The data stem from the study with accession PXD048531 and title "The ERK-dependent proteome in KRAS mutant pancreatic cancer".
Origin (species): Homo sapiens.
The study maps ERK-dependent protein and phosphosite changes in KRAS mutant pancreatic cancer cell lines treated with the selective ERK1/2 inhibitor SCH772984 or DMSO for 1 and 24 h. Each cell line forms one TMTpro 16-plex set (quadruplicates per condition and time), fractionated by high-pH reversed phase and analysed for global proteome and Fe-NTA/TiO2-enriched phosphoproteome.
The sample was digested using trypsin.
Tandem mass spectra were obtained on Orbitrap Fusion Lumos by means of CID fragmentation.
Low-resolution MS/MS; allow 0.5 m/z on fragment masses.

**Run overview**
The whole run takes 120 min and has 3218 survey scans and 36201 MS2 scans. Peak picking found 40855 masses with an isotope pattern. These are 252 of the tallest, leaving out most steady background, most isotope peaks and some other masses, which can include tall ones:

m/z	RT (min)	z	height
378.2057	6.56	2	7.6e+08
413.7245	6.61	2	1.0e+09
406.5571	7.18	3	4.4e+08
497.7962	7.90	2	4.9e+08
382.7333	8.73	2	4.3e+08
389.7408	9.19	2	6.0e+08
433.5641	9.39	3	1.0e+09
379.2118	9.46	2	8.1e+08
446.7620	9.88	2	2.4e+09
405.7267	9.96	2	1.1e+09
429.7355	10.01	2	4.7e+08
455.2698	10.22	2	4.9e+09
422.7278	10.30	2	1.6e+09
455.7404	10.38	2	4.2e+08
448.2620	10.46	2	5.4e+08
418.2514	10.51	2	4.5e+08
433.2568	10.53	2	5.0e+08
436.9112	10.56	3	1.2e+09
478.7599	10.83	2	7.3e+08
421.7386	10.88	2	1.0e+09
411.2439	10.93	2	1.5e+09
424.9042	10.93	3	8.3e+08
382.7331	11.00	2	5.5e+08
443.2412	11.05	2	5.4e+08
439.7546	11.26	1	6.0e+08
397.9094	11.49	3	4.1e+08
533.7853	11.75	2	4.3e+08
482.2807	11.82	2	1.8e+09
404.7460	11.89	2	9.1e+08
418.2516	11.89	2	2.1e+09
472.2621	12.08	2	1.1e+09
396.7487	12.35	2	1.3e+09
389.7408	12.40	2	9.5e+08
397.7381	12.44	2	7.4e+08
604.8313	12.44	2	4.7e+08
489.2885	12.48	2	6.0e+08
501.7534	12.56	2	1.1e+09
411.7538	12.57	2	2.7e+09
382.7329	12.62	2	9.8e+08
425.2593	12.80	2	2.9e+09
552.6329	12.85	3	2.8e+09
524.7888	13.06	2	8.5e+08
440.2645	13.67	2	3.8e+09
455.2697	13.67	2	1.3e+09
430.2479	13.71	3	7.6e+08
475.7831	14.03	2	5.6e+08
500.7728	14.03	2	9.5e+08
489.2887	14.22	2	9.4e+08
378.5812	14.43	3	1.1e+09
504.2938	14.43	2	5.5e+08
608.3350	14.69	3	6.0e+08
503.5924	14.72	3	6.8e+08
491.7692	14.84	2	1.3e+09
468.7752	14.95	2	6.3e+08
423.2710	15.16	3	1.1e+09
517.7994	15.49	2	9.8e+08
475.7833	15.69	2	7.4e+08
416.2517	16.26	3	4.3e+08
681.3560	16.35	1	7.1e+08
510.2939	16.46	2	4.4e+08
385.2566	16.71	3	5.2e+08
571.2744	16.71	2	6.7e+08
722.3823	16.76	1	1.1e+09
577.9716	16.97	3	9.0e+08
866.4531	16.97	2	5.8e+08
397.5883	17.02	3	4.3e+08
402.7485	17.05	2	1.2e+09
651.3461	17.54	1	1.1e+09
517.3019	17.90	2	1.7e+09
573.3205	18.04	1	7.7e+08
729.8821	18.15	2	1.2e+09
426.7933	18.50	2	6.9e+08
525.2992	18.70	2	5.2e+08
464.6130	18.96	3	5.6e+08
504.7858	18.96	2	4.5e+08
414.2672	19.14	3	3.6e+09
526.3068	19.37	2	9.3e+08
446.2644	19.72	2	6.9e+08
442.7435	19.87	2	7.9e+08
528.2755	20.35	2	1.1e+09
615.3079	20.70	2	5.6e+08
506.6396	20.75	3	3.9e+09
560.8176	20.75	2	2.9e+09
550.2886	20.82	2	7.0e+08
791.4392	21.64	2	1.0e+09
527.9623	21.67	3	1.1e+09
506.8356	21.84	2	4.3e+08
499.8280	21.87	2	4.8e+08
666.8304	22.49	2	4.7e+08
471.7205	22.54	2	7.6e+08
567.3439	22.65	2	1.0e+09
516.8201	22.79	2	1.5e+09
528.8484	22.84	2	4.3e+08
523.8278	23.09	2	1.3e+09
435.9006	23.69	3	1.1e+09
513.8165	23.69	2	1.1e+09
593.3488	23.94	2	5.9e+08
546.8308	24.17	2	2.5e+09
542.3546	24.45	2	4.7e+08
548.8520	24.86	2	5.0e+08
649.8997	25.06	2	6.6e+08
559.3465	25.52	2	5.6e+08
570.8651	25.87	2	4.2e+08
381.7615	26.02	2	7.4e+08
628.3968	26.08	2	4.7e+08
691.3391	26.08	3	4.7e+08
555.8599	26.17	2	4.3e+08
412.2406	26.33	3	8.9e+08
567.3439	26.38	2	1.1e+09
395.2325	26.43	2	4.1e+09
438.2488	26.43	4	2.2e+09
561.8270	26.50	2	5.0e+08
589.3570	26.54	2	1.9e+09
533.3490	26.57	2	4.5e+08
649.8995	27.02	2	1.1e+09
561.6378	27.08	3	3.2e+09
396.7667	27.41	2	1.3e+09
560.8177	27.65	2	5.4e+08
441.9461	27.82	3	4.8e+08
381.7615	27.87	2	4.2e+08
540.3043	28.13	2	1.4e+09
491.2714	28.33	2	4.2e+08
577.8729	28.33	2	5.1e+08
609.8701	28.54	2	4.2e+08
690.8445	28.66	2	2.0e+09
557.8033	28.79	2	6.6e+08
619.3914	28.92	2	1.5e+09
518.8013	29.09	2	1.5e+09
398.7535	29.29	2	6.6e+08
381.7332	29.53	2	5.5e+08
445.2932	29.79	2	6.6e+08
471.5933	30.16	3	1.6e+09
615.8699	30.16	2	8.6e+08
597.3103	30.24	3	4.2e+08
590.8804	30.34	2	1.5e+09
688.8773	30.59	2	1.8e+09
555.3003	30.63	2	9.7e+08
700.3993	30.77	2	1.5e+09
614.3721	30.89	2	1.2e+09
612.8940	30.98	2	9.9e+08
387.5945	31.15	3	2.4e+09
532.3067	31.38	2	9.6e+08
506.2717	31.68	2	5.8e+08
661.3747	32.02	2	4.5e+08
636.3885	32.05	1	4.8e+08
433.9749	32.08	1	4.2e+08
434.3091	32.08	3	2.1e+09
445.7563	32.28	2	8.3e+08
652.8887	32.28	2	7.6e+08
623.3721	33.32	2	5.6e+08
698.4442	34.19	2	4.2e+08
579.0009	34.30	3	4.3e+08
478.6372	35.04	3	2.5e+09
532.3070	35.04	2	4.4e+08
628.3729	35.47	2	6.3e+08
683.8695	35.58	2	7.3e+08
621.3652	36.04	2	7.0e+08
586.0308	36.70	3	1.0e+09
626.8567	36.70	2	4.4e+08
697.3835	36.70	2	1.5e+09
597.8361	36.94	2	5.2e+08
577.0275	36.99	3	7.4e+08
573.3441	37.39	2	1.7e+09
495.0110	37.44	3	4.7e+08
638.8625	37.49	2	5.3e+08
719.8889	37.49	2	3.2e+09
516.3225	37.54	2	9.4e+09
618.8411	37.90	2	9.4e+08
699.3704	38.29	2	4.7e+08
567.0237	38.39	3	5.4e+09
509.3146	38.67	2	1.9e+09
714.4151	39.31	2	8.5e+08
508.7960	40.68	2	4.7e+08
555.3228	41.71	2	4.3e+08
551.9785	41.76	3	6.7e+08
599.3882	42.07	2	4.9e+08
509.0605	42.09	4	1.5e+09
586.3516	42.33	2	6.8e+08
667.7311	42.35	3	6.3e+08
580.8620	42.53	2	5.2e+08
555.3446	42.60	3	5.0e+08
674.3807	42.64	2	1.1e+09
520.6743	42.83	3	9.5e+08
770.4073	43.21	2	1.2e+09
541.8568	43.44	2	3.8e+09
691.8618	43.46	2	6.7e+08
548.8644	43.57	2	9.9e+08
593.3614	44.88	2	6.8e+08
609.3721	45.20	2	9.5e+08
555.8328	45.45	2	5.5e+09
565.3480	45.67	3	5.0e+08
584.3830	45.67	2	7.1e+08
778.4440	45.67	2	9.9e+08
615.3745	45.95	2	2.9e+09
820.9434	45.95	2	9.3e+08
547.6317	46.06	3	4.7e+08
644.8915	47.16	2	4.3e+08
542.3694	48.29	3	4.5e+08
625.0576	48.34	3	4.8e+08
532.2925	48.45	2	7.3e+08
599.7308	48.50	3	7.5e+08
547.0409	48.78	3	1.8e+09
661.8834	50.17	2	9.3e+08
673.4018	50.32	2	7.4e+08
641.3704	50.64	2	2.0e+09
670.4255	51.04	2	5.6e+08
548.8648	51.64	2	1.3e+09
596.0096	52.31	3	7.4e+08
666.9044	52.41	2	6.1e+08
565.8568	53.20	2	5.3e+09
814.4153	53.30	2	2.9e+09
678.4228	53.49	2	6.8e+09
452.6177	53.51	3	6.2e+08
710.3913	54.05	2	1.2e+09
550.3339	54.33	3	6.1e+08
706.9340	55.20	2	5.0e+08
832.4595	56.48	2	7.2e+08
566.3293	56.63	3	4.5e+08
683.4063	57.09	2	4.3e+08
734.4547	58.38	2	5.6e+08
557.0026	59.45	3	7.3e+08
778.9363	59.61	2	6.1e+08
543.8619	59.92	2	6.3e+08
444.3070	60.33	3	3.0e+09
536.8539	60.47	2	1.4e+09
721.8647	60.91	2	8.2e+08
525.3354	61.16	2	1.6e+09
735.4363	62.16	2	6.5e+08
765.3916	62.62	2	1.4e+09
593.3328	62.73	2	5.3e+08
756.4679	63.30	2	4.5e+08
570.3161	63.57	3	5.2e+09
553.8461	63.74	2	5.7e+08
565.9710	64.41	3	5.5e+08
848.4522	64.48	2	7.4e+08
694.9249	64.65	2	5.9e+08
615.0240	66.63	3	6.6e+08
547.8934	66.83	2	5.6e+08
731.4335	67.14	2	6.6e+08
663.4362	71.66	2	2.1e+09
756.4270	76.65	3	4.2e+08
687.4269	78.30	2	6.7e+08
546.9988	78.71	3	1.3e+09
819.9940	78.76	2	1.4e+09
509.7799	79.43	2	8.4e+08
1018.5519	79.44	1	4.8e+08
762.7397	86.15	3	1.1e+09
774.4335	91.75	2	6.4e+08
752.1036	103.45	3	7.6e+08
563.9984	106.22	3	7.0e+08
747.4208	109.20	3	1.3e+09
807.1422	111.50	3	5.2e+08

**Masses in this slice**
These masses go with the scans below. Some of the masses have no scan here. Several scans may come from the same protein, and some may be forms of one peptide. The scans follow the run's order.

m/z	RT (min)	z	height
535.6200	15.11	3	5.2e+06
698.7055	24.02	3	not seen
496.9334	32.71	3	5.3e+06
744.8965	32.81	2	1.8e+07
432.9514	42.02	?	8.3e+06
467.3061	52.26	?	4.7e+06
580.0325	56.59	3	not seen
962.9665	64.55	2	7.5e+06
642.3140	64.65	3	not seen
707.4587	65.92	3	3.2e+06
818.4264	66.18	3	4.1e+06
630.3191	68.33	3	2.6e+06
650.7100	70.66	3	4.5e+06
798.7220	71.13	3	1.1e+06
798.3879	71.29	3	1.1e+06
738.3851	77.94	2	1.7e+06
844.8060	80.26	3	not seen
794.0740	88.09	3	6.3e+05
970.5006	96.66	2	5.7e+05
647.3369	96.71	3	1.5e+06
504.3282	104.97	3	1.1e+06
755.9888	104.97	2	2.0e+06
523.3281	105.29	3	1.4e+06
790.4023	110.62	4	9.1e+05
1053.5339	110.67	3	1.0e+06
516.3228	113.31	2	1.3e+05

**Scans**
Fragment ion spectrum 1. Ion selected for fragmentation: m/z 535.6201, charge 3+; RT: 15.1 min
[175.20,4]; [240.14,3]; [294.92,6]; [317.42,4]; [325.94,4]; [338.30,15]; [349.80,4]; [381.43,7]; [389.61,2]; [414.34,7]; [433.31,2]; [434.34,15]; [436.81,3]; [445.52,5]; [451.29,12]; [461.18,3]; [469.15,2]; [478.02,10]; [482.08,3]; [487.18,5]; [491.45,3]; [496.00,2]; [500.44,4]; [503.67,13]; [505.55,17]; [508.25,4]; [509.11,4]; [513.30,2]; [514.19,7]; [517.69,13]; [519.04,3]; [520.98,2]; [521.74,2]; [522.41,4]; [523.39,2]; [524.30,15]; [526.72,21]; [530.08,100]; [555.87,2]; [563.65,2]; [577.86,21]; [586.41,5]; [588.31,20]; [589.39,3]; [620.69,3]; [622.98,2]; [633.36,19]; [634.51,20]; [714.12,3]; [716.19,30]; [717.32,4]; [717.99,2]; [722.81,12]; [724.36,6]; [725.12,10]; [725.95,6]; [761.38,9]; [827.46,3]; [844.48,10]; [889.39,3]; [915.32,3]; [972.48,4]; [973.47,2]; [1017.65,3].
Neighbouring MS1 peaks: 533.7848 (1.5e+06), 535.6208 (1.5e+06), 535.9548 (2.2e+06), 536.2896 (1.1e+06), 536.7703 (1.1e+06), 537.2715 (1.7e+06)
Assigned peaks:
y1 175.20
y2 338.30
y3-H2O 433.31
b1 434.34
y3 451.29
b2 505.55
precursor-H2O+++ 530.08
b7++ 577.86
y9++ 586.41
y4 588.31
y4 13C 589.39
b3 633.36
b8++ 634.51
b9++ 716.19
b4 761.38
y6 844.48
b5 889.39
y7 972.48
y7 13C 973.47
b6 1017.65
Putative IDs: {"[TMTpro]-EAQQQQHLYR": "firm, 99%"}
Source protein: CREB-binding protein (CREBBP, Q92793)

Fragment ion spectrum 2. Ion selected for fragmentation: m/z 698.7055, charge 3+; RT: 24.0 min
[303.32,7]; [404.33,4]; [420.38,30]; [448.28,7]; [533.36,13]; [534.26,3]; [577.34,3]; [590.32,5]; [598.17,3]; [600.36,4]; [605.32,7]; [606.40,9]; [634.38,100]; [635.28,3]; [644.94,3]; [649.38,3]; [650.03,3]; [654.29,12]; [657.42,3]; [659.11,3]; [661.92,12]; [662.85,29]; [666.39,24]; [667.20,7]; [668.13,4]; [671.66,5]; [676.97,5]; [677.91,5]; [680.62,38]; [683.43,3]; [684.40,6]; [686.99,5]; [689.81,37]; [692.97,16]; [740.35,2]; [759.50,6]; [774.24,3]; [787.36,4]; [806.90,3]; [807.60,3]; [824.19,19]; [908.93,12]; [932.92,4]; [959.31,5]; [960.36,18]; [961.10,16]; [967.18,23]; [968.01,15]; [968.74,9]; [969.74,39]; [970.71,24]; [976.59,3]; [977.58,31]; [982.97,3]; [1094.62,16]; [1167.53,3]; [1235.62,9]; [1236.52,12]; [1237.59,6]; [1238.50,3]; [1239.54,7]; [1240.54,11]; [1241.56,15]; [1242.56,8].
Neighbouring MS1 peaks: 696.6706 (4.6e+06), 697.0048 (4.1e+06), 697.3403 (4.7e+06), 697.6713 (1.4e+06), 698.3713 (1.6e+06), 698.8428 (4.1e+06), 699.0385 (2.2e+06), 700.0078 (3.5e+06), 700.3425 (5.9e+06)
Assigned peaks:
y4 448.28
b8++ 590.32
y11-H2O++ 634.38
b9++ 654.29
precursor-H2O+++ 692.97
y13++ 740.35
b11++ 759.50
y7 787.36
b12++ 824.19
b15++ 960.36
Putative IDs: {"[TMTpro]-GPRPPNQQQPIEGTDR": "good, 90%"}
Source protein: Y-box-binding protein 2 (YBX2, Q9Y2T7)

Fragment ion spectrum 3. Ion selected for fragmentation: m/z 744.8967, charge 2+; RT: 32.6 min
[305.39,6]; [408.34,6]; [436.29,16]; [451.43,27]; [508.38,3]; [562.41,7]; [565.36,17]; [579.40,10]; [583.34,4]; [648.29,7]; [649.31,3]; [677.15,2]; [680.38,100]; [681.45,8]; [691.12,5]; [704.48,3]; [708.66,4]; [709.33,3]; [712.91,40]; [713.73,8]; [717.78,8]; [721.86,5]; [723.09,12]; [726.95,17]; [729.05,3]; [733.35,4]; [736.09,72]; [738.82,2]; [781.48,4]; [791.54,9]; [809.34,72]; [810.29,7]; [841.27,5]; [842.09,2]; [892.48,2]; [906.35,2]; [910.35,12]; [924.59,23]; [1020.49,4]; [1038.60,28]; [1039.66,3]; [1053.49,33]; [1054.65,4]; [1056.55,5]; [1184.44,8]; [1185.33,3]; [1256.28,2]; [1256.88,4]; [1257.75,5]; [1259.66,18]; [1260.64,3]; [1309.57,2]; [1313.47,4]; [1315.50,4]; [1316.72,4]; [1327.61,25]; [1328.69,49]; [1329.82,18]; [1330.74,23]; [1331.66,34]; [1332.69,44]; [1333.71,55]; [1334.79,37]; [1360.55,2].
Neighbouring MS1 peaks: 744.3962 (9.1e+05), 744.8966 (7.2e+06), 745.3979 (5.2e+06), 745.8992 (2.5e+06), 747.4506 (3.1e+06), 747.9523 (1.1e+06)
Assigned peaks:
a1 408.34
b1 436.29
y1 451.43
y2-NH3 562.41
b2 565.36
y2 579.40
b3 or y3 680.38
precursor-H2O++ 736.09
a4 781.48
y4-H2O or b4-H2O 791.54
b4 or y4 809.34
b5-H2O 892.48
b5 910.35
y5 924.59
b6-H2O 1020.49
b6 1038.60
b6 13C 1039.66
y6 1053.49
y6 13C 1054.65
Putative IDs: {"[TMTpro]-MEDETQK[TMTpro]": "firm, 99%"}
Source protein: Phosphatidylinositol transfer protein beta isoform (PITPNB, P48739)

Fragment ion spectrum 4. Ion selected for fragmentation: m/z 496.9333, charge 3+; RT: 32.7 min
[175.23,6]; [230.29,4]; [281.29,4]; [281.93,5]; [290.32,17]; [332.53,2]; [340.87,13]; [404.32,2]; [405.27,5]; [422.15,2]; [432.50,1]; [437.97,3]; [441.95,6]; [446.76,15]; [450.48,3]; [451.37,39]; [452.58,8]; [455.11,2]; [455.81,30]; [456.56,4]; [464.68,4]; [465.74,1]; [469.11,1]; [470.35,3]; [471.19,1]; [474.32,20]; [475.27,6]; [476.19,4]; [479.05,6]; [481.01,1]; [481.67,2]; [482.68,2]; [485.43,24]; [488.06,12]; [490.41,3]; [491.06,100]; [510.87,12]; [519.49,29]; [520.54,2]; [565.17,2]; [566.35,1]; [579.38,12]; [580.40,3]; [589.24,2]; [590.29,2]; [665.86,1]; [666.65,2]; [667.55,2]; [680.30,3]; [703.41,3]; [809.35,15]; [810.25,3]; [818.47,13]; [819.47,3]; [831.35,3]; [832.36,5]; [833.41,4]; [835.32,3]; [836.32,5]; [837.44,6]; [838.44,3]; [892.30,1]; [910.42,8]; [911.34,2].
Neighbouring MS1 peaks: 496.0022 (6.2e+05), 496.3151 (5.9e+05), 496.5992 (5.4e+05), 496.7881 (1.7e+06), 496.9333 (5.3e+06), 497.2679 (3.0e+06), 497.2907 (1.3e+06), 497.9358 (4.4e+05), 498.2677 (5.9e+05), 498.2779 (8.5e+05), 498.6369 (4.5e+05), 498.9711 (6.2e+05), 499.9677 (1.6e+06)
Same neutral mass as scan 3, in a different charge state and at about the same time. Shared peaks include scan 3's b5, y1 and y2.
Assigned peaks:
y2++ 290.32
y3++ or b3++ 340.87
b5-H2O++ 446.76
y1 451.37
b5++ 455.81
precursor-H2O+++ 491.06
b6-H2O++ 510.87
y2 579.38
y2 13C 580.40
b3 680.30
b4 809.35
b4 13C 810.25
b5 910.42
b5 13C 911.34
Putative IDs: {"[TMTpro]-MEDETQK[TMTpro]": "good, 90%"}
Source protein: Phosphatidylinositol transfer protein beta isoform (PITPNB, P48739)

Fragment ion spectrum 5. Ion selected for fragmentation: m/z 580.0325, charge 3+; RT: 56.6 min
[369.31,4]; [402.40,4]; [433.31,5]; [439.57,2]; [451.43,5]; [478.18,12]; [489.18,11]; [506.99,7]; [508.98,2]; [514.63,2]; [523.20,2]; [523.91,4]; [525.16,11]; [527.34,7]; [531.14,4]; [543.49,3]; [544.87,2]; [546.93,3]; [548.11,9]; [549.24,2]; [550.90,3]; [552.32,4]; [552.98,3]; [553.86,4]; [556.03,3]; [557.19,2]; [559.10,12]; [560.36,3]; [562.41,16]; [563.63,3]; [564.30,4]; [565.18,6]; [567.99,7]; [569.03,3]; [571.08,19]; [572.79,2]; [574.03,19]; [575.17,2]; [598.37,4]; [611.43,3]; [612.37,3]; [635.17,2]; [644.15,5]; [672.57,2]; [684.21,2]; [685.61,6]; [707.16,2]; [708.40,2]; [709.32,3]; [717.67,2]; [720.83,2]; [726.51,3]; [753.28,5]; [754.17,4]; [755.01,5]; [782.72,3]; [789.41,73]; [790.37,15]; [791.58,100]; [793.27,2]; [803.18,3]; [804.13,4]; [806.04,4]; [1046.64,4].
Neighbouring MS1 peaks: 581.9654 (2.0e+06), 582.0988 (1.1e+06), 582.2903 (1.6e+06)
Assigned peaks: no assignments
Putative IDs: none found

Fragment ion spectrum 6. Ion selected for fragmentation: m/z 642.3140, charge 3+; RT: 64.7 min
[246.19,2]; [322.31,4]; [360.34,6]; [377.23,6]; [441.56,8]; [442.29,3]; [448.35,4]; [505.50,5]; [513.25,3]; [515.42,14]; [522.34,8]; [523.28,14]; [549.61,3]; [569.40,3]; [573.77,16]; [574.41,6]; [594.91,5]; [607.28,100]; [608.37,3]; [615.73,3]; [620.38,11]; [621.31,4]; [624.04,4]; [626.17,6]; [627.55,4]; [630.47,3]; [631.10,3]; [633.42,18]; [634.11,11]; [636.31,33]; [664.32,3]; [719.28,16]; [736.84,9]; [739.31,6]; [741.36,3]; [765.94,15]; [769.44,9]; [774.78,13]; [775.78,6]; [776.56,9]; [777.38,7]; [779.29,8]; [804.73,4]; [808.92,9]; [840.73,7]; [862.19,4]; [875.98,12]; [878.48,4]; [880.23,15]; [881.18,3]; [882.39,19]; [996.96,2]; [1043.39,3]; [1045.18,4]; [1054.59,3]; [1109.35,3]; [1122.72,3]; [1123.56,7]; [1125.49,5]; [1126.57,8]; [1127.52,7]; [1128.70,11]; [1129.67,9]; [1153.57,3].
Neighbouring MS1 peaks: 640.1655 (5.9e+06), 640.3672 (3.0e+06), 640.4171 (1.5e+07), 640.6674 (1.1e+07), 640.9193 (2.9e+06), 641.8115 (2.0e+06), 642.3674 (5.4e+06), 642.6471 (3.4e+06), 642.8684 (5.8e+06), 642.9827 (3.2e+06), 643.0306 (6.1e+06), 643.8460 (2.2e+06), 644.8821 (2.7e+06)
Assigned peaks:
y2 246.19
y3 377.23
y9++ 522.34
b6++ 523.28
b7++ 573.77
precursor-H2O+++ 636.31
y6 664.32
b4 719.28
b10++ 739.31
b11-H2O++ 765.94
b11++ 774.78
y7 779.29
b13++ 875.98
y8 880.23
y8 13C 881.18
b5 882.39
y9 1043.39
Putative IDs: {"[TMTpro]-TEALYYTDDTAMAR": "firm, 99%"}
Source protein: ADP-ribosylhydrolase ARH3 (ADPRS, Q9NX46)

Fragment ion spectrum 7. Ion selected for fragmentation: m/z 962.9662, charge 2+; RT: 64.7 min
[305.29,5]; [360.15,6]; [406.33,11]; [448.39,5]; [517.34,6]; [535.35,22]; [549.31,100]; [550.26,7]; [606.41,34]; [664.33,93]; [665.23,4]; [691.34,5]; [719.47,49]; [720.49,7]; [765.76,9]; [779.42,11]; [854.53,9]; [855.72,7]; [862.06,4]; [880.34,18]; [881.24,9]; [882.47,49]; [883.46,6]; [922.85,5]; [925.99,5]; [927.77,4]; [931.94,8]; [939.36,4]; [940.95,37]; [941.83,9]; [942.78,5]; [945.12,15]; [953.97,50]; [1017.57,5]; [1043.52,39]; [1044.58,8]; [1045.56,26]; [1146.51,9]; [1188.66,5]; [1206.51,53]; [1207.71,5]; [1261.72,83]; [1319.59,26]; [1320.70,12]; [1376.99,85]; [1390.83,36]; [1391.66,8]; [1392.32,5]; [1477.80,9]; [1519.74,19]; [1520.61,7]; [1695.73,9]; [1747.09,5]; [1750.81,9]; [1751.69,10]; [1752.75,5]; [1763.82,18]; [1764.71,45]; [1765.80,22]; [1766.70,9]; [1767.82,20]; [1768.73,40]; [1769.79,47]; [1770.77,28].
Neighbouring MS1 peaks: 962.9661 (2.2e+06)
Same neutral mass as scan 6, in a different charge state and at about the same time. Shared peaks include scan 6's b4, b5, y6, y7, y8 and y9.
Assigned peaks:
y3-NH3 360.15
b1 406.33
y4 448.39
b2-H2O 517.34
b2 535.35
y5 549.31
y5 13C 550.26
b3 606.41
y6 664.33
y6 13C 665.23
a4 691.34
b4 719.47
b4 13C 720.49
y7 779.42
a5 854.53
y8 880.34
y8 13C 881.24
b5 882.47
b5 13C 883.46
precursor-H2O++ 953.97
a6 1017.57
y9 1043.52
y9 13C 1044.58
b6 1045.56
b7 1146.51
y10-H2O 1188.66
y10 1206.51
y10 13C 1207.71
b8 1261.72
y11 1319.59
y11 13C 1320.70
y12 1390.83
y12 13C 1391.66
b10 1477.80
y13 1519.74
y13 13C 1520.61
b13 1750.81
b13 13C 1751.69
Putative IDs: {"[TMTpro]-TEALYYTDDTAMAR": "firm, 99%"}
Source protein: ADP-ribosylhydrolase ARH3 (ADPRS, Q9NX46)

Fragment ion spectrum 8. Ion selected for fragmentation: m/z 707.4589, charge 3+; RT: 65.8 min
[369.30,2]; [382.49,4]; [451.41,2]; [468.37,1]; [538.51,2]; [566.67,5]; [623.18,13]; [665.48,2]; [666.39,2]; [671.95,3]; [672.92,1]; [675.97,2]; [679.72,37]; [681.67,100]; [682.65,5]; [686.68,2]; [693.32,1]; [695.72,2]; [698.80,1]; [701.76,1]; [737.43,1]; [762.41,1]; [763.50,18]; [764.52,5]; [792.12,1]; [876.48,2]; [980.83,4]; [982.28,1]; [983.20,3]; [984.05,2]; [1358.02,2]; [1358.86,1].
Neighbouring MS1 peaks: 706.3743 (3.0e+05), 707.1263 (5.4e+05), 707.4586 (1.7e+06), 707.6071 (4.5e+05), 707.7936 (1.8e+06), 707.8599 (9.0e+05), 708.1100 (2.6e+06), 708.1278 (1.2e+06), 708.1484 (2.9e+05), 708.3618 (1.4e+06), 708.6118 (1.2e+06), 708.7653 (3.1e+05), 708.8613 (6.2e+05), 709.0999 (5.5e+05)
Assigned peaks:
y4++ 382.49
y2 538.51
b5++ 566.67
b6++ 623.18
b7++ 679.72
y4 763.50
y4 13C 764.52
Putative IDs: {"[TMTpro]-K[TMTpro]PTPVLLPQSK[TMTpro]": "firm, 99%"}
Source protein: Translocation protein SEC63 homolog (SEC63, Q9UGP8)

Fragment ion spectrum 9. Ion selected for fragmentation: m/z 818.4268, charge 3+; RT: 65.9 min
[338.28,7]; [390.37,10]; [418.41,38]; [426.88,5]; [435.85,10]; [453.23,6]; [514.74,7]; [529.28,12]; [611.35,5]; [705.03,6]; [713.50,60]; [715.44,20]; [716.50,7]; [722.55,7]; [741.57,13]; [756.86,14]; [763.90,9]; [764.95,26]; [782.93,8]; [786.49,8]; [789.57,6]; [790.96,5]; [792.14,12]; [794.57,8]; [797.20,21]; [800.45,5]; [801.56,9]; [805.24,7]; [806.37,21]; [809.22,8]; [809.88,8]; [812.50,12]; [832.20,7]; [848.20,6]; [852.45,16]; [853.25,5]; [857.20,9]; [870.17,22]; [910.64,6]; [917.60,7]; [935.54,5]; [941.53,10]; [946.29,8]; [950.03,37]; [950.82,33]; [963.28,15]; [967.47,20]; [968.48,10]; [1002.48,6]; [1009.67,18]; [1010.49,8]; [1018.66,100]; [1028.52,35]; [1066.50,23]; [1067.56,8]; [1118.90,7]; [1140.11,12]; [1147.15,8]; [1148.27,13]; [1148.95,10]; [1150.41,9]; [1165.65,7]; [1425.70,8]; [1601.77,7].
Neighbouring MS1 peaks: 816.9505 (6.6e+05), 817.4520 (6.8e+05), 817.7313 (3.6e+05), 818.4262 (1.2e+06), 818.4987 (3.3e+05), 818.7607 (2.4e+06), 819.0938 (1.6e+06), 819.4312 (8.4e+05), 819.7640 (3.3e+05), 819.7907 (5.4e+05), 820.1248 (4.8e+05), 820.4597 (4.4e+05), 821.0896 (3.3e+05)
Assigned peaks:
a1 390.37
b1 418.41
y8++ 426.88
b5++ 435.85
y5 529.28
y13++ 713.50
y7 715.44
y7 13C 716.50
b4 741.57
y14++ 756.86
b12++ 801.56
precursor-H2O+++ 812.50
y8 852.45
y8 13C 853.25
y16++ 857.20
b13++ 870.17
b6 941.53
b15++ 963.28
y9 967.47
y9 13C 968.48
y19-H2O++ 1009.67
y19++ 1018.66
b7 1028.52
y10 1066.50
y10 13C 1067.56
b19++ 1140.11
y11 1165.65
y13 1425.70
b12 1601.77
Putative IDs: {"[TMTpro]-LPPEEASPYVVDHGESGPLR": "firm, 99%"}
Source protein: Protein transport protein Sec24C (SEC24C, P53992)

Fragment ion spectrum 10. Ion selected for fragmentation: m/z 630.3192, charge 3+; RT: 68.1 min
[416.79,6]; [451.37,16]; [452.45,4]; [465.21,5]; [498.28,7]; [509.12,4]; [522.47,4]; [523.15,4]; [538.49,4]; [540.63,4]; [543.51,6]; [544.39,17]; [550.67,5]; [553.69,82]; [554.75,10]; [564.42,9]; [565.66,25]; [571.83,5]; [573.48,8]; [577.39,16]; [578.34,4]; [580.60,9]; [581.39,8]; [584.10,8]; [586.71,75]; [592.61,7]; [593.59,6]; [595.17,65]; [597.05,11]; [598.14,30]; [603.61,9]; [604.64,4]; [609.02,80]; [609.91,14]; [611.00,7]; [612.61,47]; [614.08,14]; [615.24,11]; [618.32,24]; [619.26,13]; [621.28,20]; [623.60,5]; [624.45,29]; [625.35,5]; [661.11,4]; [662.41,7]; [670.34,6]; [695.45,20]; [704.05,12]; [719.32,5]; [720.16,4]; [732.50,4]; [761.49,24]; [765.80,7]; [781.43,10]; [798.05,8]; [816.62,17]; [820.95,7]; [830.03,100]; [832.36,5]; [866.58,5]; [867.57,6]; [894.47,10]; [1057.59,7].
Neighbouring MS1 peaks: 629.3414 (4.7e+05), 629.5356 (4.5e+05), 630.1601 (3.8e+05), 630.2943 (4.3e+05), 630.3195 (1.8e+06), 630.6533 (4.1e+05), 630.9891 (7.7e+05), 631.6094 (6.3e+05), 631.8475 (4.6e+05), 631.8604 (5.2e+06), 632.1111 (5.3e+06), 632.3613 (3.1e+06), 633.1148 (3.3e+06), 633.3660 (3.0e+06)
Assigned peaks:
y7++ 416.79
y8++ 498.28
b11+++ 553.69
b12+++ 586.71
b7++ or y5 598.14
y6 695.45
b9++ 704.05
b10++ 761.49
b4 781.43
b11++ 830.03
y7 832.36
b5 894.47
b6 1057.59
Putative IDs: {"[TMTpro]-LM[Oxidation]SELYHPDDHVL": "firm, 98%"}
Source protein: Translation initiation factor eIF2B subunit beta (EIF2B2, P49770)

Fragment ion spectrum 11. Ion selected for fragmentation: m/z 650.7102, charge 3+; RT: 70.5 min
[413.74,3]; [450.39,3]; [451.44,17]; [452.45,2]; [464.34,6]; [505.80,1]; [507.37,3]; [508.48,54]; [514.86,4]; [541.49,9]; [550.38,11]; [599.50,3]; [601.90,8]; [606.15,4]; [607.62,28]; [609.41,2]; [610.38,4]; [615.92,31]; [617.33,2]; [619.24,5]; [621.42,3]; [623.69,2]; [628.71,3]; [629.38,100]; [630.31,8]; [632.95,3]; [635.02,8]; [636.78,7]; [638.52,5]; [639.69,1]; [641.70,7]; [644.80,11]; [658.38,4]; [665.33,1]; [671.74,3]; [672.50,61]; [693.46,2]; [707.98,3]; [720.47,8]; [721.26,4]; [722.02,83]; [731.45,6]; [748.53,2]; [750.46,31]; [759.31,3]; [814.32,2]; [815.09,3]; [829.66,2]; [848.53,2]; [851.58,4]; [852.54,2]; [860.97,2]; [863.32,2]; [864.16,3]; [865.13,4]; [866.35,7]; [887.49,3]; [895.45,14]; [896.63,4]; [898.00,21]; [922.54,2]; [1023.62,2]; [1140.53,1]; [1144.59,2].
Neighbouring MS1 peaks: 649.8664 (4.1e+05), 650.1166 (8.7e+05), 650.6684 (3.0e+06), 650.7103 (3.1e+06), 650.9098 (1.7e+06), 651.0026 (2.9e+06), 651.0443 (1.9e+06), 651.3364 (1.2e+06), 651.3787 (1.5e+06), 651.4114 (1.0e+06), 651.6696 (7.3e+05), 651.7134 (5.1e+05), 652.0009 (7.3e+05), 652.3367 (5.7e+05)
Assigned peaks:
y1 451.44
y1 13C 452.45
b6++ 464.34
y2 508.48
b7++ 514.86
b8-H2O++ 541.49
b8++ 550.38
y3 607.62
y9++ 610.38
b9++ 615.92
precursor-H2O+++ 644.80
b10++ 672.50
b11++ 722.02
b4 731.45
b12++ 750.46
y5 851.58
y5 13C 852.54
y7 1023.62
Putative IDs: {"[TMTpro]-ASMHPVTAMLVGK[TMTpro]": "firm, 99%"}
Source protein: Leukotriene A-4 hydrolase (LTA4H, P09960)

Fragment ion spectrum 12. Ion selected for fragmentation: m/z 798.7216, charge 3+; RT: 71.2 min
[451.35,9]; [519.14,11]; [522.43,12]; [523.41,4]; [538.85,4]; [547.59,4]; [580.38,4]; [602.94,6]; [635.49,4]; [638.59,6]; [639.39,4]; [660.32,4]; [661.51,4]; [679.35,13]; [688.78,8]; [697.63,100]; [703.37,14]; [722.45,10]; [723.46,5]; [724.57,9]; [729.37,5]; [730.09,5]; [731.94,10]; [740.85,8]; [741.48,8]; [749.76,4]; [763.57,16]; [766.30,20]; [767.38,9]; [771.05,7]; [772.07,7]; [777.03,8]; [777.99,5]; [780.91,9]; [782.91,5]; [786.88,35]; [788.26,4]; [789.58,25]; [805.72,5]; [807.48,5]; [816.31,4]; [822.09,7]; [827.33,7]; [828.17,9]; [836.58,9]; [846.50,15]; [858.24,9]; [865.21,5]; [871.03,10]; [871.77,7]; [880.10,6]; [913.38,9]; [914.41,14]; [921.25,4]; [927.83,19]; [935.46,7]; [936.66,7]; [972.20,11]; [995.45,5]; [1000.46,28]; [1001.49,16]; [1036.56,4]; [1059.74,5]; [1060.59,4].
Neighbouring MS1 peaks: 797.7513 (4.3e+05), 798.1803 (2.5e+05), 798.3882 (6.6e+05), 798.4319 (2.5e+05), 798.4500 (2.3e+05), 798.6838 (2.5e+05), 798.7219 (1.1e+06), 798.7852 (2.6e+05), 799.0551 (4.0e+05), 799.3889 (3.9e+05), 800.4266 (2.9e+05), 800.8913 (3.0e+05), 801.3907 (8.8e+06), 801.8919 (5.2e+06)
Assigned peaks:
b3 660.32
y6 or y13++ 679.35
b10++ 697.63
b11-H2O++ 731.94
b11++ 740.85
y7 766.30
y7 13C 767.38
b4 807.48
b13++ or y16-H2O++ 858.24
y8 913.38
b5 935.46
y9 1000.46
y9 13C 1001.49
b6 1036.56
Putative IDs: {"[TMTpro]-QNLFQTGSNVSFSC[Carbamidomethyl]GGETR with an M+1 precursor": "firm, 99%"}
Source protein: Oxysterol-binding protein-related protein 3 (OSBPL3, Q9H4L5)

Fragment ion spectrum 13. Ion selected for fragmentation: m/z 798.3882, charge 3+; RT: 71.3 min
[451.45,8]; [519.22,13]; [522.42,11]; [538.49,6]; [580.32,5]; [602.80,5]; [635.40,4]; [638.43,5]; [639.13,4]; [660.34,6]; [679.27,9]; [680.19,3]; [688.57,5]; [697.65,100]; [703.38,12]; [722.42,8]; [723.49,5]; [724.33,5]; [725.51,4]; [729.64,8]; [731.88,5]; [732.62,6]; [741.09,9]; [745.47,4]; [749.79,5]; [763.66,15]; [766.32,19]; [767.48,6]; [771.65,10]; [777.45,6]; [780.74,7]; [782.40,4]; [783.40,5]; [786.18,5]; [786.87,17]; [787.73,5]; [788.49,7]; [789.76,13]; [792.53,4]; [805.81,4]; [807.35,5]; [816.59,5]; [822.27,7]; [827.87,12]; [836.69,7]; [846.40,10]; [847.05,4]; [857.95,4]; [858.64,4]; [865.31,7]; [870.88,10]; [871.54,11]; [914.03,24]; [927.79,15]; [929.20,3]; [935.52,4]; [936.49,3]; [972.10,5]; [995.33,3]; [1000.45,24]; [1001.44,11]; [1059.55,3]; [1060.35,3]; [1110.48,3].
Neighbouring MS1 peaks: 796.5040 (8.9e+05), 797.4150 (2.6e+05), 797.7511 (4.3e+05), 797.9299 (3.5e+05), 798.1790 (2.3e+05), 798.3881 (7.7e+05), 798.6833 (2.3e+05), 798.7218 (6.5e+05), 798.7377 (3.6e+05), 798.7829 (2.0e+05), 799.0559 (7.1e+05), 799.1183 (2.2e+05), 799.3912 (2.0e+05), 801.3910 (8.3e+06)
Assigned peaks:
y5 519.22
b3 660.34
y6 679.27
y6 13C 680.19
b10++ 697.65
b11++ 741.09
y7 766.32
y7 13C 767.48
b4 807.35
b5 935.52
y9 1000.45
y9 13C 1001.44
Putative IDs: {"[TMTpro]-QNLFQTGSNVSFSC[Carbamidomethyl]GGETR": "good, 90%"}
Source protein: Oxysterol-binding protein-related protein 3 (OSBPL3, Q9H4L5)

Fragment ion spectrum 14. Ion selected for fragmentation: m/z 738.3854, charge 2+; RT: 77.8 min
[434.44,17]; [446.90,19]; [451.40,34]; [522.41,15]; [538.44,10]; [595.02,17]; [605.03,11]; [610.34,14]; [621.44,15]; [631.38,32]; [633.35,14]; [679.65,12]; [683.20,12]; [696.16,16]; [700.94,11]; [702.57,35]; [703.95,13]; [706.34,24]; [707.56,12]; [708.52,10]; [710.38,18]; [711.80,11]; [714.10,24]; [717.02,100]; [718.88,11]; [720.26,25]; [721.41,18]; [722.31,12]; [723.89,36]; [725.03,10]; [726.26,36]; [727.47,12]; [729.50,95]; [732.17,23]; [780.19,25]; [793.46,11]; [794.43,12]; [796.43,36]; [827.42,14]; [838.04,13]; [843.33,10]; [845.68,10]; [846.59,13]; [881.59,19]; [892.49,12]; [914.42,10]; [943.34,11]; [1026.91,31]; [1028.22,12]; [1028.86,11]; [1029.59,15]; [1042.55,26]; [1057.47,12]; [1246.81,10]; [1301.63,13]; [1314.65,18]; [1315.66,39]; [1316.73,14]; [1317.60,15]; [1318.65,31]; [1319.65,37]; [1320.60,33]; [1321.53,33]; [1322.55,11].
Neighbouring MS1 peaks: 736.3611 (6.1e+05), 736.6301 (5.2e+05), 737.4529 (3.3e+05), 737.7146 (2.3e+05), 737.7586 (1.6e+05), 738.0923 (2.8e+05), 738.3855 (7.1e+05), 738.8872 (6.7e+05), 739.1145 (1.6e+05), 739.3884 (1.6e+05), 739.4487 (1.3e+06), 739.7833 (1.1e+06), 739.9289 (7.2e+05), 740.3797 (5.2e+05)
Assigned peaks:
b1 434.44
b3 633.35
y5 696.16
precursor-H2O++ 729.50
y6 843.33
y7 914.42
b5 943.34
y8 1042.55
b6 1057.47
b8 1301.63
Putative IDs: {"[TMTpro]-EQAFYNMLR": "firm, 99%"}
Source protein: Rho family-interacting cell polarization regulator 1 (RIPOR1, Q6ZS17)

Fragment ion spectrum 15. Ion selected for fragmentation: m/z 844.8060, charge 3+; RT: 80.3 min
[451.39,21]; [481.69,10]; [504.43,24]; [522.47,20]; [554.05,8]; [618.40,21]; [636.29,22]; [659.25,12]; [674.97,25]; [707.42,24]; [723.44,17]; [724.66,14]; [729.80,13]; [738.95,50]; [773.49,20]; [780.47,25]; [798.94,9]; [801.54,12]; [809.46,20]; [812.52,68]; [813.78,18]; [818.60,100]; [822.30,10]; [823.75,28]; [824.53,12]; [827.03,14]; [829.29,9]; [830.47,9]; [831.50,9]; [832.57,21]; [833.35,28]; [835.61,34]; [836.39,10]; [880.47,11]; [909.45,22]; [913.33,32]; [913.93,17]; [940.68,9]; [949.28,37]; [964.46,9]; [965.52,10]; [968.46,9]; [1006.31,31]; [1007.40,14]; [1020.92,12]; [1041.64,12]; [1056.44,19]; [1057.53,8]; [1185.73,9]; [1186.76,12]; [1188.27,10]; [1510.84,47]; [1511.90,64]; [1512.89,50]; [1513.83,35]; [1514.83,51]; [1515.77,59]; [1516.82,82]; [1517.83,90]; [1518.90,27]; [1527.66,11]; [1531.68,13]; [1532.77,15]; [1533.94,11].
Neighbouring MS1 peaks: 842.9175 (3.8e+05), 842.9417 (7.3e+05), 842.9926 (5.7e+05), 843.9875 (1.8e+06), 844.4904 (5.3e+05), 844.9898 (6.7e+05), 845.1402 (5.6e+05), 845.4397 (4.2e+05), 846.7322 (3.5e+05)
Assigned peaks:
y1 451.39
b6++ or y2-H2O 504.43
y2 522.47
b7++ 554.05
b8++ or y3-H2O 618.40
y3 636.29
b3 659.25
b9++ 674.97
y4 707.42
b10++ 738.95
b4 773.49
b11++ 812.52
y5 822.30
y13++ 880.47
y6 909.45
b13++ 913.33
b14++ 949.28
b15++ 1006.31
b16++ or y16-H2O++ 1041.64
y7 1056.44
y7 13C 1057.53
Putative IDs: {"[TMTpro]-QLINPHVELQFSDANAK[TMTpro]": "firm, 99%"}
Source protein: 1-phosphatidylinositol 3-phosphate 5-kinase (PIKFYVE, Q9Y2I7)

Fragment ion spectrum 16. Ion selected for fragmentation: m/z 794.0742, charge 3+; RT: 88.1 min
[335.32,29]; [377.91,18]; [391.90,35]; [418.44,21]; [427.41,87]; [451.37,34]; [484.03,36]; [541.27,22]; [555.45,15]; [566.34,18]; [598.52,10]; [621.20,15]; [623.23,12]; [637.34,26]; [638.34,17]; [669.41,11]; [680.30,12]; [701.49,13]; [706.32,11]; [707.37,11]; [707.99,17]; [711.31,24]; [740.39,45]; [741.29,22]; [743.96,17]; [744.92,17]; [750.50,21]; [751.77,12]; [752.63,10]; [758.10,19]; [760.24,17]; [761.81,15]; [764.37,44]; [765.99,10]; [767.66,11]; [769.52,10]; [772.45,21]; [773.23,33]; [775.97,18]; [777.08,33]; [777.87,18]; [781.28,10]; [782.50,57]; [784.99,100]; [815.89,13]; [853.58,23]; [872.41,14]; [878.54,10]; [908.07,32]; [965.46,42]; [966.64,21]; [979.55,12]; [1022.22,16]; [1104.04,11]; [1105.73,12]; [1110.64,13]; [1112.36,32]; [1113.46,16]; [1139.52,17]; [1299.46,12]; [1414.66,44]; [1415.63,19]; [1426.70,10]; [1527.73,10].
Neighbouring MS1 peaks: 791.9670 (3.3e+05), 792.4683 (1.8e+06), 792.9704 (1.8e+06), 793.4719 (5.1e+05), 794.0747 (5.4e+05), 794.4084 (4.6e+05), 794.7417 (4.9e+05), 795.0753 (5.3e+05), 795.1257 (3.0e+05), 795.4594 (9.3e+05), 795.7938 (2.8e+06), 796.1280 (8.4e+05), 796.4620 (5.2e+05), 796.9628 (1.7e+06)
Assigned peaks:
b3++ 335.32
b4++ 391.90
b1 418.44
b5++ 427.41
y3 451.37
b6++ 484.03
b2 555.45
y4 566.34
y5 637.34
b3 669.41
b9++ 701.49
y11++ 707.99
y6 750.50
y12++ 764.37
b4 782.50
b11++ 815.89
b5 853.58
b12++ 872.41
y7 878.54
b13++ 908.07
b14++ 965.46
y8 979.55
b15++ 1022.22
y9 1139.52
y11 1414.66
y11 13C 1415.63
y12 1527.73
Putative IDs: {"[TMTpro]-IHNLALN[Deamidated]C[Carbamidomethyl]C[Carbamidomethyl]TQLADLYR": "firm, 99%"}
Source protein: Protein transport protein Sec24C (SEC24C, P53992)

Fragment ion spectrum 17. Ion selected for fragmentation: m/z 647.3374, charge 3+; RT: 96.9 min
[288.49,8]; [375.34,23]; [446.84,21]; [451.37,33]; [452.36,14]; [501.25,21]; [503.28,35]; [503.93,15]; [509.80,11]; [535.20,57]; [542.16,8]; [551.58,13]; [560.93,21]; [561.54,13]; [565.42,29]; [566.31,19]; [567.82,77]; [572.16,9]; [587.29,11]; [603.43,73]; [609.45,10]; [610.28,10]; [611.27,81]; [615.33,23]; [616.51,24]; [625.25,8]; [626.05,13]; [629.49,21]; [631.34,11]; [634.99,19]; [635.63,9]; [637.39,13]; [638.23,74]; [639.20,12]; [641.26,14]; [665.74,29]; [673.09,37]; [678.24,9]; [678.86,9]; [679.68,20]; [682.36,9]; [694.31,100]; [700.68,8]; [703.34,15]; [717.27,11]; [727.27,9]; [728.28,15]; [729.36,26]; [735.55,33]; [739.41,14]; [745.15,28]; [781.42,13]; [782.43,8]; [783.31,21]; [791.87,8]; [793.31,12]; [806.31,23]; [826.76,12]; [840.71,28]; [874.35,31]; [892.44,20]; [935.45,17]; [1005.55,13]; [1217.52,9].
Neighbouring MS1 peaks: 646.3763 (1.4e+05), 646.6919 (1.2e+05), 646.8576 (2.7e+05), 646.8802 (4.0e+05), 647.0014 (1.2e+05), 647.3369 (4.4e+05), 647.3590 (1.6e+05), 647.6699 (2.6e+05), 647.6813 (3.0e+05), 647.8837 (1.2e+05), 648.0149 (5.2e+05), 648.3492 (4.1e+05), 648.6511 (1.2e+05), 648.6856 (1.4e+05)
Assigned peaks:
y2 288.49
y3 375.34
b6++ 503.28
y4 535.20
b7++ 567.82
b8++ 603.43
y5-NH3 631.34
b10-H2O++ 694.31
b10++ 703.34
y6 735.55
b11++ 783.31
b4 793.31
y7 806.31
b13-H2O++ or b5-H2O 874.35
b5 892.44
y8 935.45
b6 1005.55
Putative IDs: {"[TMTpro]-EETEVLEASLC[Carbamidomethyl]SLR": "firm, 99%"}
Source protein: Rab GTPase-binding effector protein 2 (RABEP2, Q9H5N1)

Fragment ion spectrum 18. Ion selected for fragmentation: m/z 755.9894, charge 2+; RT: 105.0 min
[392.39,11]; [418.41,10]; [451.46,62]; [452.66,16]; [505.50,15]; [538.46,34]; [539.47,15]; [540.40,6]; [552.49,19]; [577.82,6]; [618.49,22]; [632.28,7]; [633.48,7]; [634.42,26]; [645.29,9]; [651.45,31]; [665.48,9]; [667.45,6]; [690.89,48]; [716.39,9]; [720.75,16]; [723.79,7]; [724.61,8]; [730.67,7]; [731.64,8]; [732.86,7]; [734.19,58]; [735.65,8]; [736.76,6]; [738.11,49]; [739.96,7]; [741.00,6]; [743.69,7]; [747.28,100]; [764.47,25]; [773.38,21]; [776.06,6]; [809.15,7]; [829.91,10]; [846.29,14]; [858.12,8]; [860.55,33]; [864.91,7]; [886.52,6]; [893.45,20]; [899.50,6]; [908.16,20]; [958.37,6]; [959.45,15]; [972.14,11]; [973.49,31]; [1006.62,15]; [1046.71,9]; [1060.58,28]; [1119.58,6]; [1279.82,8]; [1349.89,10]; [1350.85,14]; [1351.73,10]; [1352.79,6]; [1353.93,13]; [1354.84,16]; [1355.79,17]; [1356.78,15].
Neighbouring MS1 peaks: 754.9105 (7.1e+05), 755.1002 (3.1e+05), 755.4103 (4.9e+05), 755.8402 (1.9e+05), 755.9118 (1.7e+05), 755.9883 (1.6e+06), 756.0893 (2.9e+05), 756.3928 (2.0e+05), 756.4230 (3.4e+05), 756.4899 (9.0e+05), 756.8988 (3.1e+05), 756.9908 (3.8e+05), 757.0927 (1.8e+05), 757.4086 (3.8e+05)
Assigned peaks:
b1 392.39
y1 451.46
b2 505.50
y2 538.46
y2 13C 539.47
b3 618.49
y3-H2O 633.48
y3-NH3 634.42
y3 651.45
precursor-H2O++ 747.28
y4 764.47
b5 860.55
y5 893.45
b6 973.49
y6 1006.62
b7 1060.58
y7 1119.58
Putative IDs: {"[TMTpro]-SILEILSK[TMTpro]": "firm, 99%"}
Source protein: Serine-protein kinase ATM (ATM, Q13315)

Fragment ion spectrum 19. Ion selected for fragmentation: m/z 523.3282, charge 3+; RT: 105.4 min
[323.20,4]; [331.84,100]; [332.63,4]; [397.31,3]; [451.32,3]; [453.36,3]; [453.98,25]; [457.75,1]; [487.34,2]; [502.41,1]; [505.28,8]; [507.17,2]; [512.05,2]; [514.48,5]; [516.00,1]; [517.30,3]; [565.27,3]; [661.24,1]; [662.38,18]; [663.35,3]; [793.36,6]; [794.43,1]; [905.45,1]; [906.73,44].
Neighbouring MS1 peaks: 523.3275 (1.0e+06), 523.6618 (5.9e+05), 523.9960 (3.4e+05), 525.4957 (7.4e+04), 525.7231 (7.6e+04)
Assigned peaks:
y3++ 331.84
b4++ 397.31
y1 451.32
b5++ 453.98
precursor-H2O+++ 517.30
y3 662.38
y3 13C 663.35
b4 793.36
b4 13C 794.43
b5 906.73
Putative IDs: {"[TMTpro]-IFDLLPNK[TMTpro]": "firm, 99%"}
Source protein: Focadhesin (FOCAD, Q5VW36)

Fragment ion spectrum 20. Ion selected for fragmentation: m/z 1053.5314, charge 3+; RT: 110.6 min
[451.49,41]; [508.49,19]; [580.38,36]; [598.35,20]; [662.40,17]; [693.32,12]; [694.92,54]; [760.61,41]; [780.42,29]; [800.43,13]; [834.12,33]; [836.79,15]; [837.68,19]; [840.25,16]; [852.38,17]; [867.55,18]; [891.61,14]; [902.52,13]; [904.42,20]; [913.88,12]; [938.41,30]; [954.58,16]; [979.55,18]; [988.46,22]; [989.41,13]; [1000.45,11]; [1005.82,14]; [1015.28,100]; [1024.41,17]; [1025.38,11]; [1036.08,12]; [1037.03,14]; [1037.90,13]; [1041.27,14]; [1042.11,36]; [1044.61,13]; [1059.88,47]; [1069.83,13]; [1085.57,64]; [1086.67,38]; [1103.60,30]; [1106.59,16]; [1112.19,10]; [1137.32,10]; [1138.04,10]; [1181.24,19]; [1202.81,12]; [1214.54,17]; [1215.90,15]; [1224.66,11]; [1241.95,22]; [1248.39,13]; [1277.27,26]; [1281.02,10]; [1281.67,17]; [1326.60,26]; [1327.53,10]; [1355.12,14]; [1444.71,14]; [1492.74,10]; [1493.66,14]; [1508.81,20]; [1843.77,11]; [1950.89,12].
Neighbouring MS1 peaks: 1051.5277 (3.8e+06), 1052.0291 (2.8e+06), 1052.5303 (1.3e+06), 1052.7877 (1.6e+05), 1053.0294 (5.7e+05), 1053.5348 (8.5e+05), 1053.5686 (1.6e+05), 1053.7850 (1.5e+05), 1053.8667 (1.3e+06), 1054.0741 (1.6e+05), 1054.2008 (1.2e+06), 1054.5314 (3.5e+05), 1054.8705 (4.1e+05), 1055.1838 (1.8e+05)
Assigned peaks:
y1 451.49
y2 580.38
y3 693.32
y4 780.42
b11++ 836.79
y5 867.55
b12++ 902.52
b13++ 938.41
y6 954.58
b14-H2O++ 979.55
b14++ 988.46
b15-H2O++ 1015.28
b6 or b15++ 1024.41
b16++ 1059.88
b19-H2O++ 1181.24
b20-H2O++ 1224.66
b22++ 1355.12
Putative IDs: {"[TMTpro]-LC[Carbamidomethyl]YVALDFEQEMATAASSSSLEK[TMTpro]": "good, 90%"}
Source protein: Actin, cytoplasmic 2 (ACTG1, P63261) (or a close relative)

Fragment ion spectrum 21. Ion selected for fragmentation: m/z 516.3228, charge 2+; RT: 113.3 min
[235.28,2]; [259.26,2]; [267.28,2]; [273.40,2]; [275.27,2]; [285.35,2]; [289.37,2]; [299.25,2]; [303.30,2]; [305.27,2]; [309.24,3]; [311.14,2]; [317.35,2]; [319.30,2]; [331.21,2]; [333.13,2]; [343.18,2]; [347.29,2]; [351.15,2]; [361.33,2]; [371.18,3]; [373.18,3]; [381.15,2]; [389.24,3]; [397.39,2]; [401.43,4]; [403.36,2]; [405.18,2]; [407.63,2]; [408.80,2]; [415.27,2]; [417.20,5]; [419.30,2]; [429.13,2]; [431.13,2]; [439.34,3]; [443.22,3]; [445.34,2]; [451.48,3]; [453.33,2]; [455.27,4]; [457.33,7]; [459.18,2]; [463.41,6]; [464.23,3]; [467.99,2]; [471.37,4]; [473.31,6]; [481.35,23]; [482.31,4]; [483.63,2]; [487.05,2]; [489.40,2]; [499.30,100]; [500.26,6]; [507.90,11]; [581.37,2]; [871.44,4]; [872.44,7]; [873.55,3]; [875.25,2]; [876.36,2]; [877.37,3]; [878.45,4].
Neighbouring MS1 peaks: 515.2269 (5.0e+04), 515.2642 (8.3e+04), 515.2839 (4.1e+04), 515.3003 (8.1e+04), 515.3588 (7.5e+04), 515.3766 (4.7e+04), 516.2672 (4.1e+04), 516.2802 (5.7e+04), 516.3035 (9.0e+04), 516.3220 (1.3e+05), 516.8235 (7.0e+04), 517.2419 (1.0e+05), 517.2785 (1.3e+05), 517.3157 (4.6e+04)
Assigned peaks: no assignments
Putative IDs: no confident match

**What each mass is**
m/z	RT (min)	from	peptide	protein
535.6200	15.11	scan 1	[TMTpro]-EAQQQQHLYR	CREBBP
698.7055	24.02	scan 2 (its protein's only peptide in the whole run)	[TMTpro]-GPRPPNQQQPIEGTDR	YBX2 (rests on one peptide)
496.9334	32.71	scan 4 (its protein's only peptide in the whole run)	[TMTpro]-MEDETQK[TMTpro]	PITPNB (rests on one peptide)
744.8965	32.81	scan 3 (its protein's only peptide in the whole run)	[TMTpro]-MEDETQK[TMTpro]	PITPNB (rests on one peptide)
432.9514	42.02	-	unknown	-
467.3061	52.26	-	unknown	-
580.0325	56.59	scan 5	unknown	-
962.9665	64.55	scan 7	[TMTpro]-TEALYYTDDTAMAR	ADPRS
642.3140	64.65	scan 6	[TMTpro]-TEALYYTDDTAMAR	ADPRS
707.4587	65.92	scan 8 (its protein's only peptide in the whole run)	[TMTpro]-K[TMTpro]PTPVLLPQSK[TMTpro]	SEC63 (rests on one peptide)
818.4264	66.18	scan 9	[TMTpro]-LPPEEASPYVVDHGESGPLR	SEC24C
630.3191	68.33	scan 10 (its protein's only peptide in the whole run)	[TMTpro]-LM[Oxidation]SELYHPDDHVL	EIF2B2 (rests on one peptide)
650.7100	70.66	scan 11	[TMTpro]-ASMHPVTAMLVGK[TMTpro]	LTA4H
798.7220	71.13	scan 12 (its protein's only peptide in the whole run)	[TMTpro]-QNLFQTGSNVSFSC[Carbamidomethyl]GGETR with an M+1 precursor	OSBPL3 (rests on one peptide)
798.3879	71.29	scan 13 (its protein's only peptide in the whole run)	[TMTpro]-QNLFQTGSNVSFSC[Carbamidomethyl]GGETR	OSBPL3 (rests on one peptide)
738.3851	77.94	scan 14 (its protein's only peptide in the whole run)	[TMTpro]-EQAFYNMLR	RIPOR1 (rests on one peptide)
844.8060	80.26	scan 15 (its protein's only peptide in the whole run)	[TMTpro]-QLINPHVELQFSDANAK[TMTpro]	PIKFYVE (rests on one peptide)
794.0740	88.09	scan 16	[TMTpro]-IHNLALN[Deamidated]C[Carbamidomethyl]C[Carbamidomethyl]TQLADLYR	SEC24C
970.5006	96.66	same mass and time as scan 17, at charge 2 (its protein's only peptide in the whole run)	[TMTpro]-EETEVLEASLC[Carbamidomethyl]SLR	RABEP2 (rests on one peptide)
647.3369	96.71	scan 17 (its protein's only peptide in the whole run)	[TMTpro]-EETEVLEASLC[Carbamidomethyl]SLR	RABEP2 (rests on one peptide)
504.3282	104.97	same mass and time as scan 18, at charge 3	[TMTpro]-SILEILSK[TMTpro]	ATM
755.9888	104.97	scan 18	[TMTpro]-SILEILSK[TMTpro]	ATM
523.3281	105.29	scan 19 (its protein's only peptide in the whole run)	[TMTpro]-IFDLLPNK[TMTpro]	FOCAD (rests on one peptide)
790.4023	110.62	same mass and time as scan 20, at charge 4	[TMTpro]-LC[Carbamidomethyl]YVALDFEQEMATAASSSSLEK[TMTpro]	ACTG1 (or a close relative)
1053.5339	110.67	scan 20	[TMTpro]-LC[Carbamidomethyl]YVALDFEQEMATAASSSSLEK[TMTpro]	ACTG1 (or a close relative)
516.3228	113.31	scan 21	unknown	-

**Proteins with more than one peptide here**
- Scans 9 and 16: 2 peptides of Protein transport protein Sec24C (SEC24C, P53992). These scans cover residues 405-424 and 824-840 of its 1094 residues.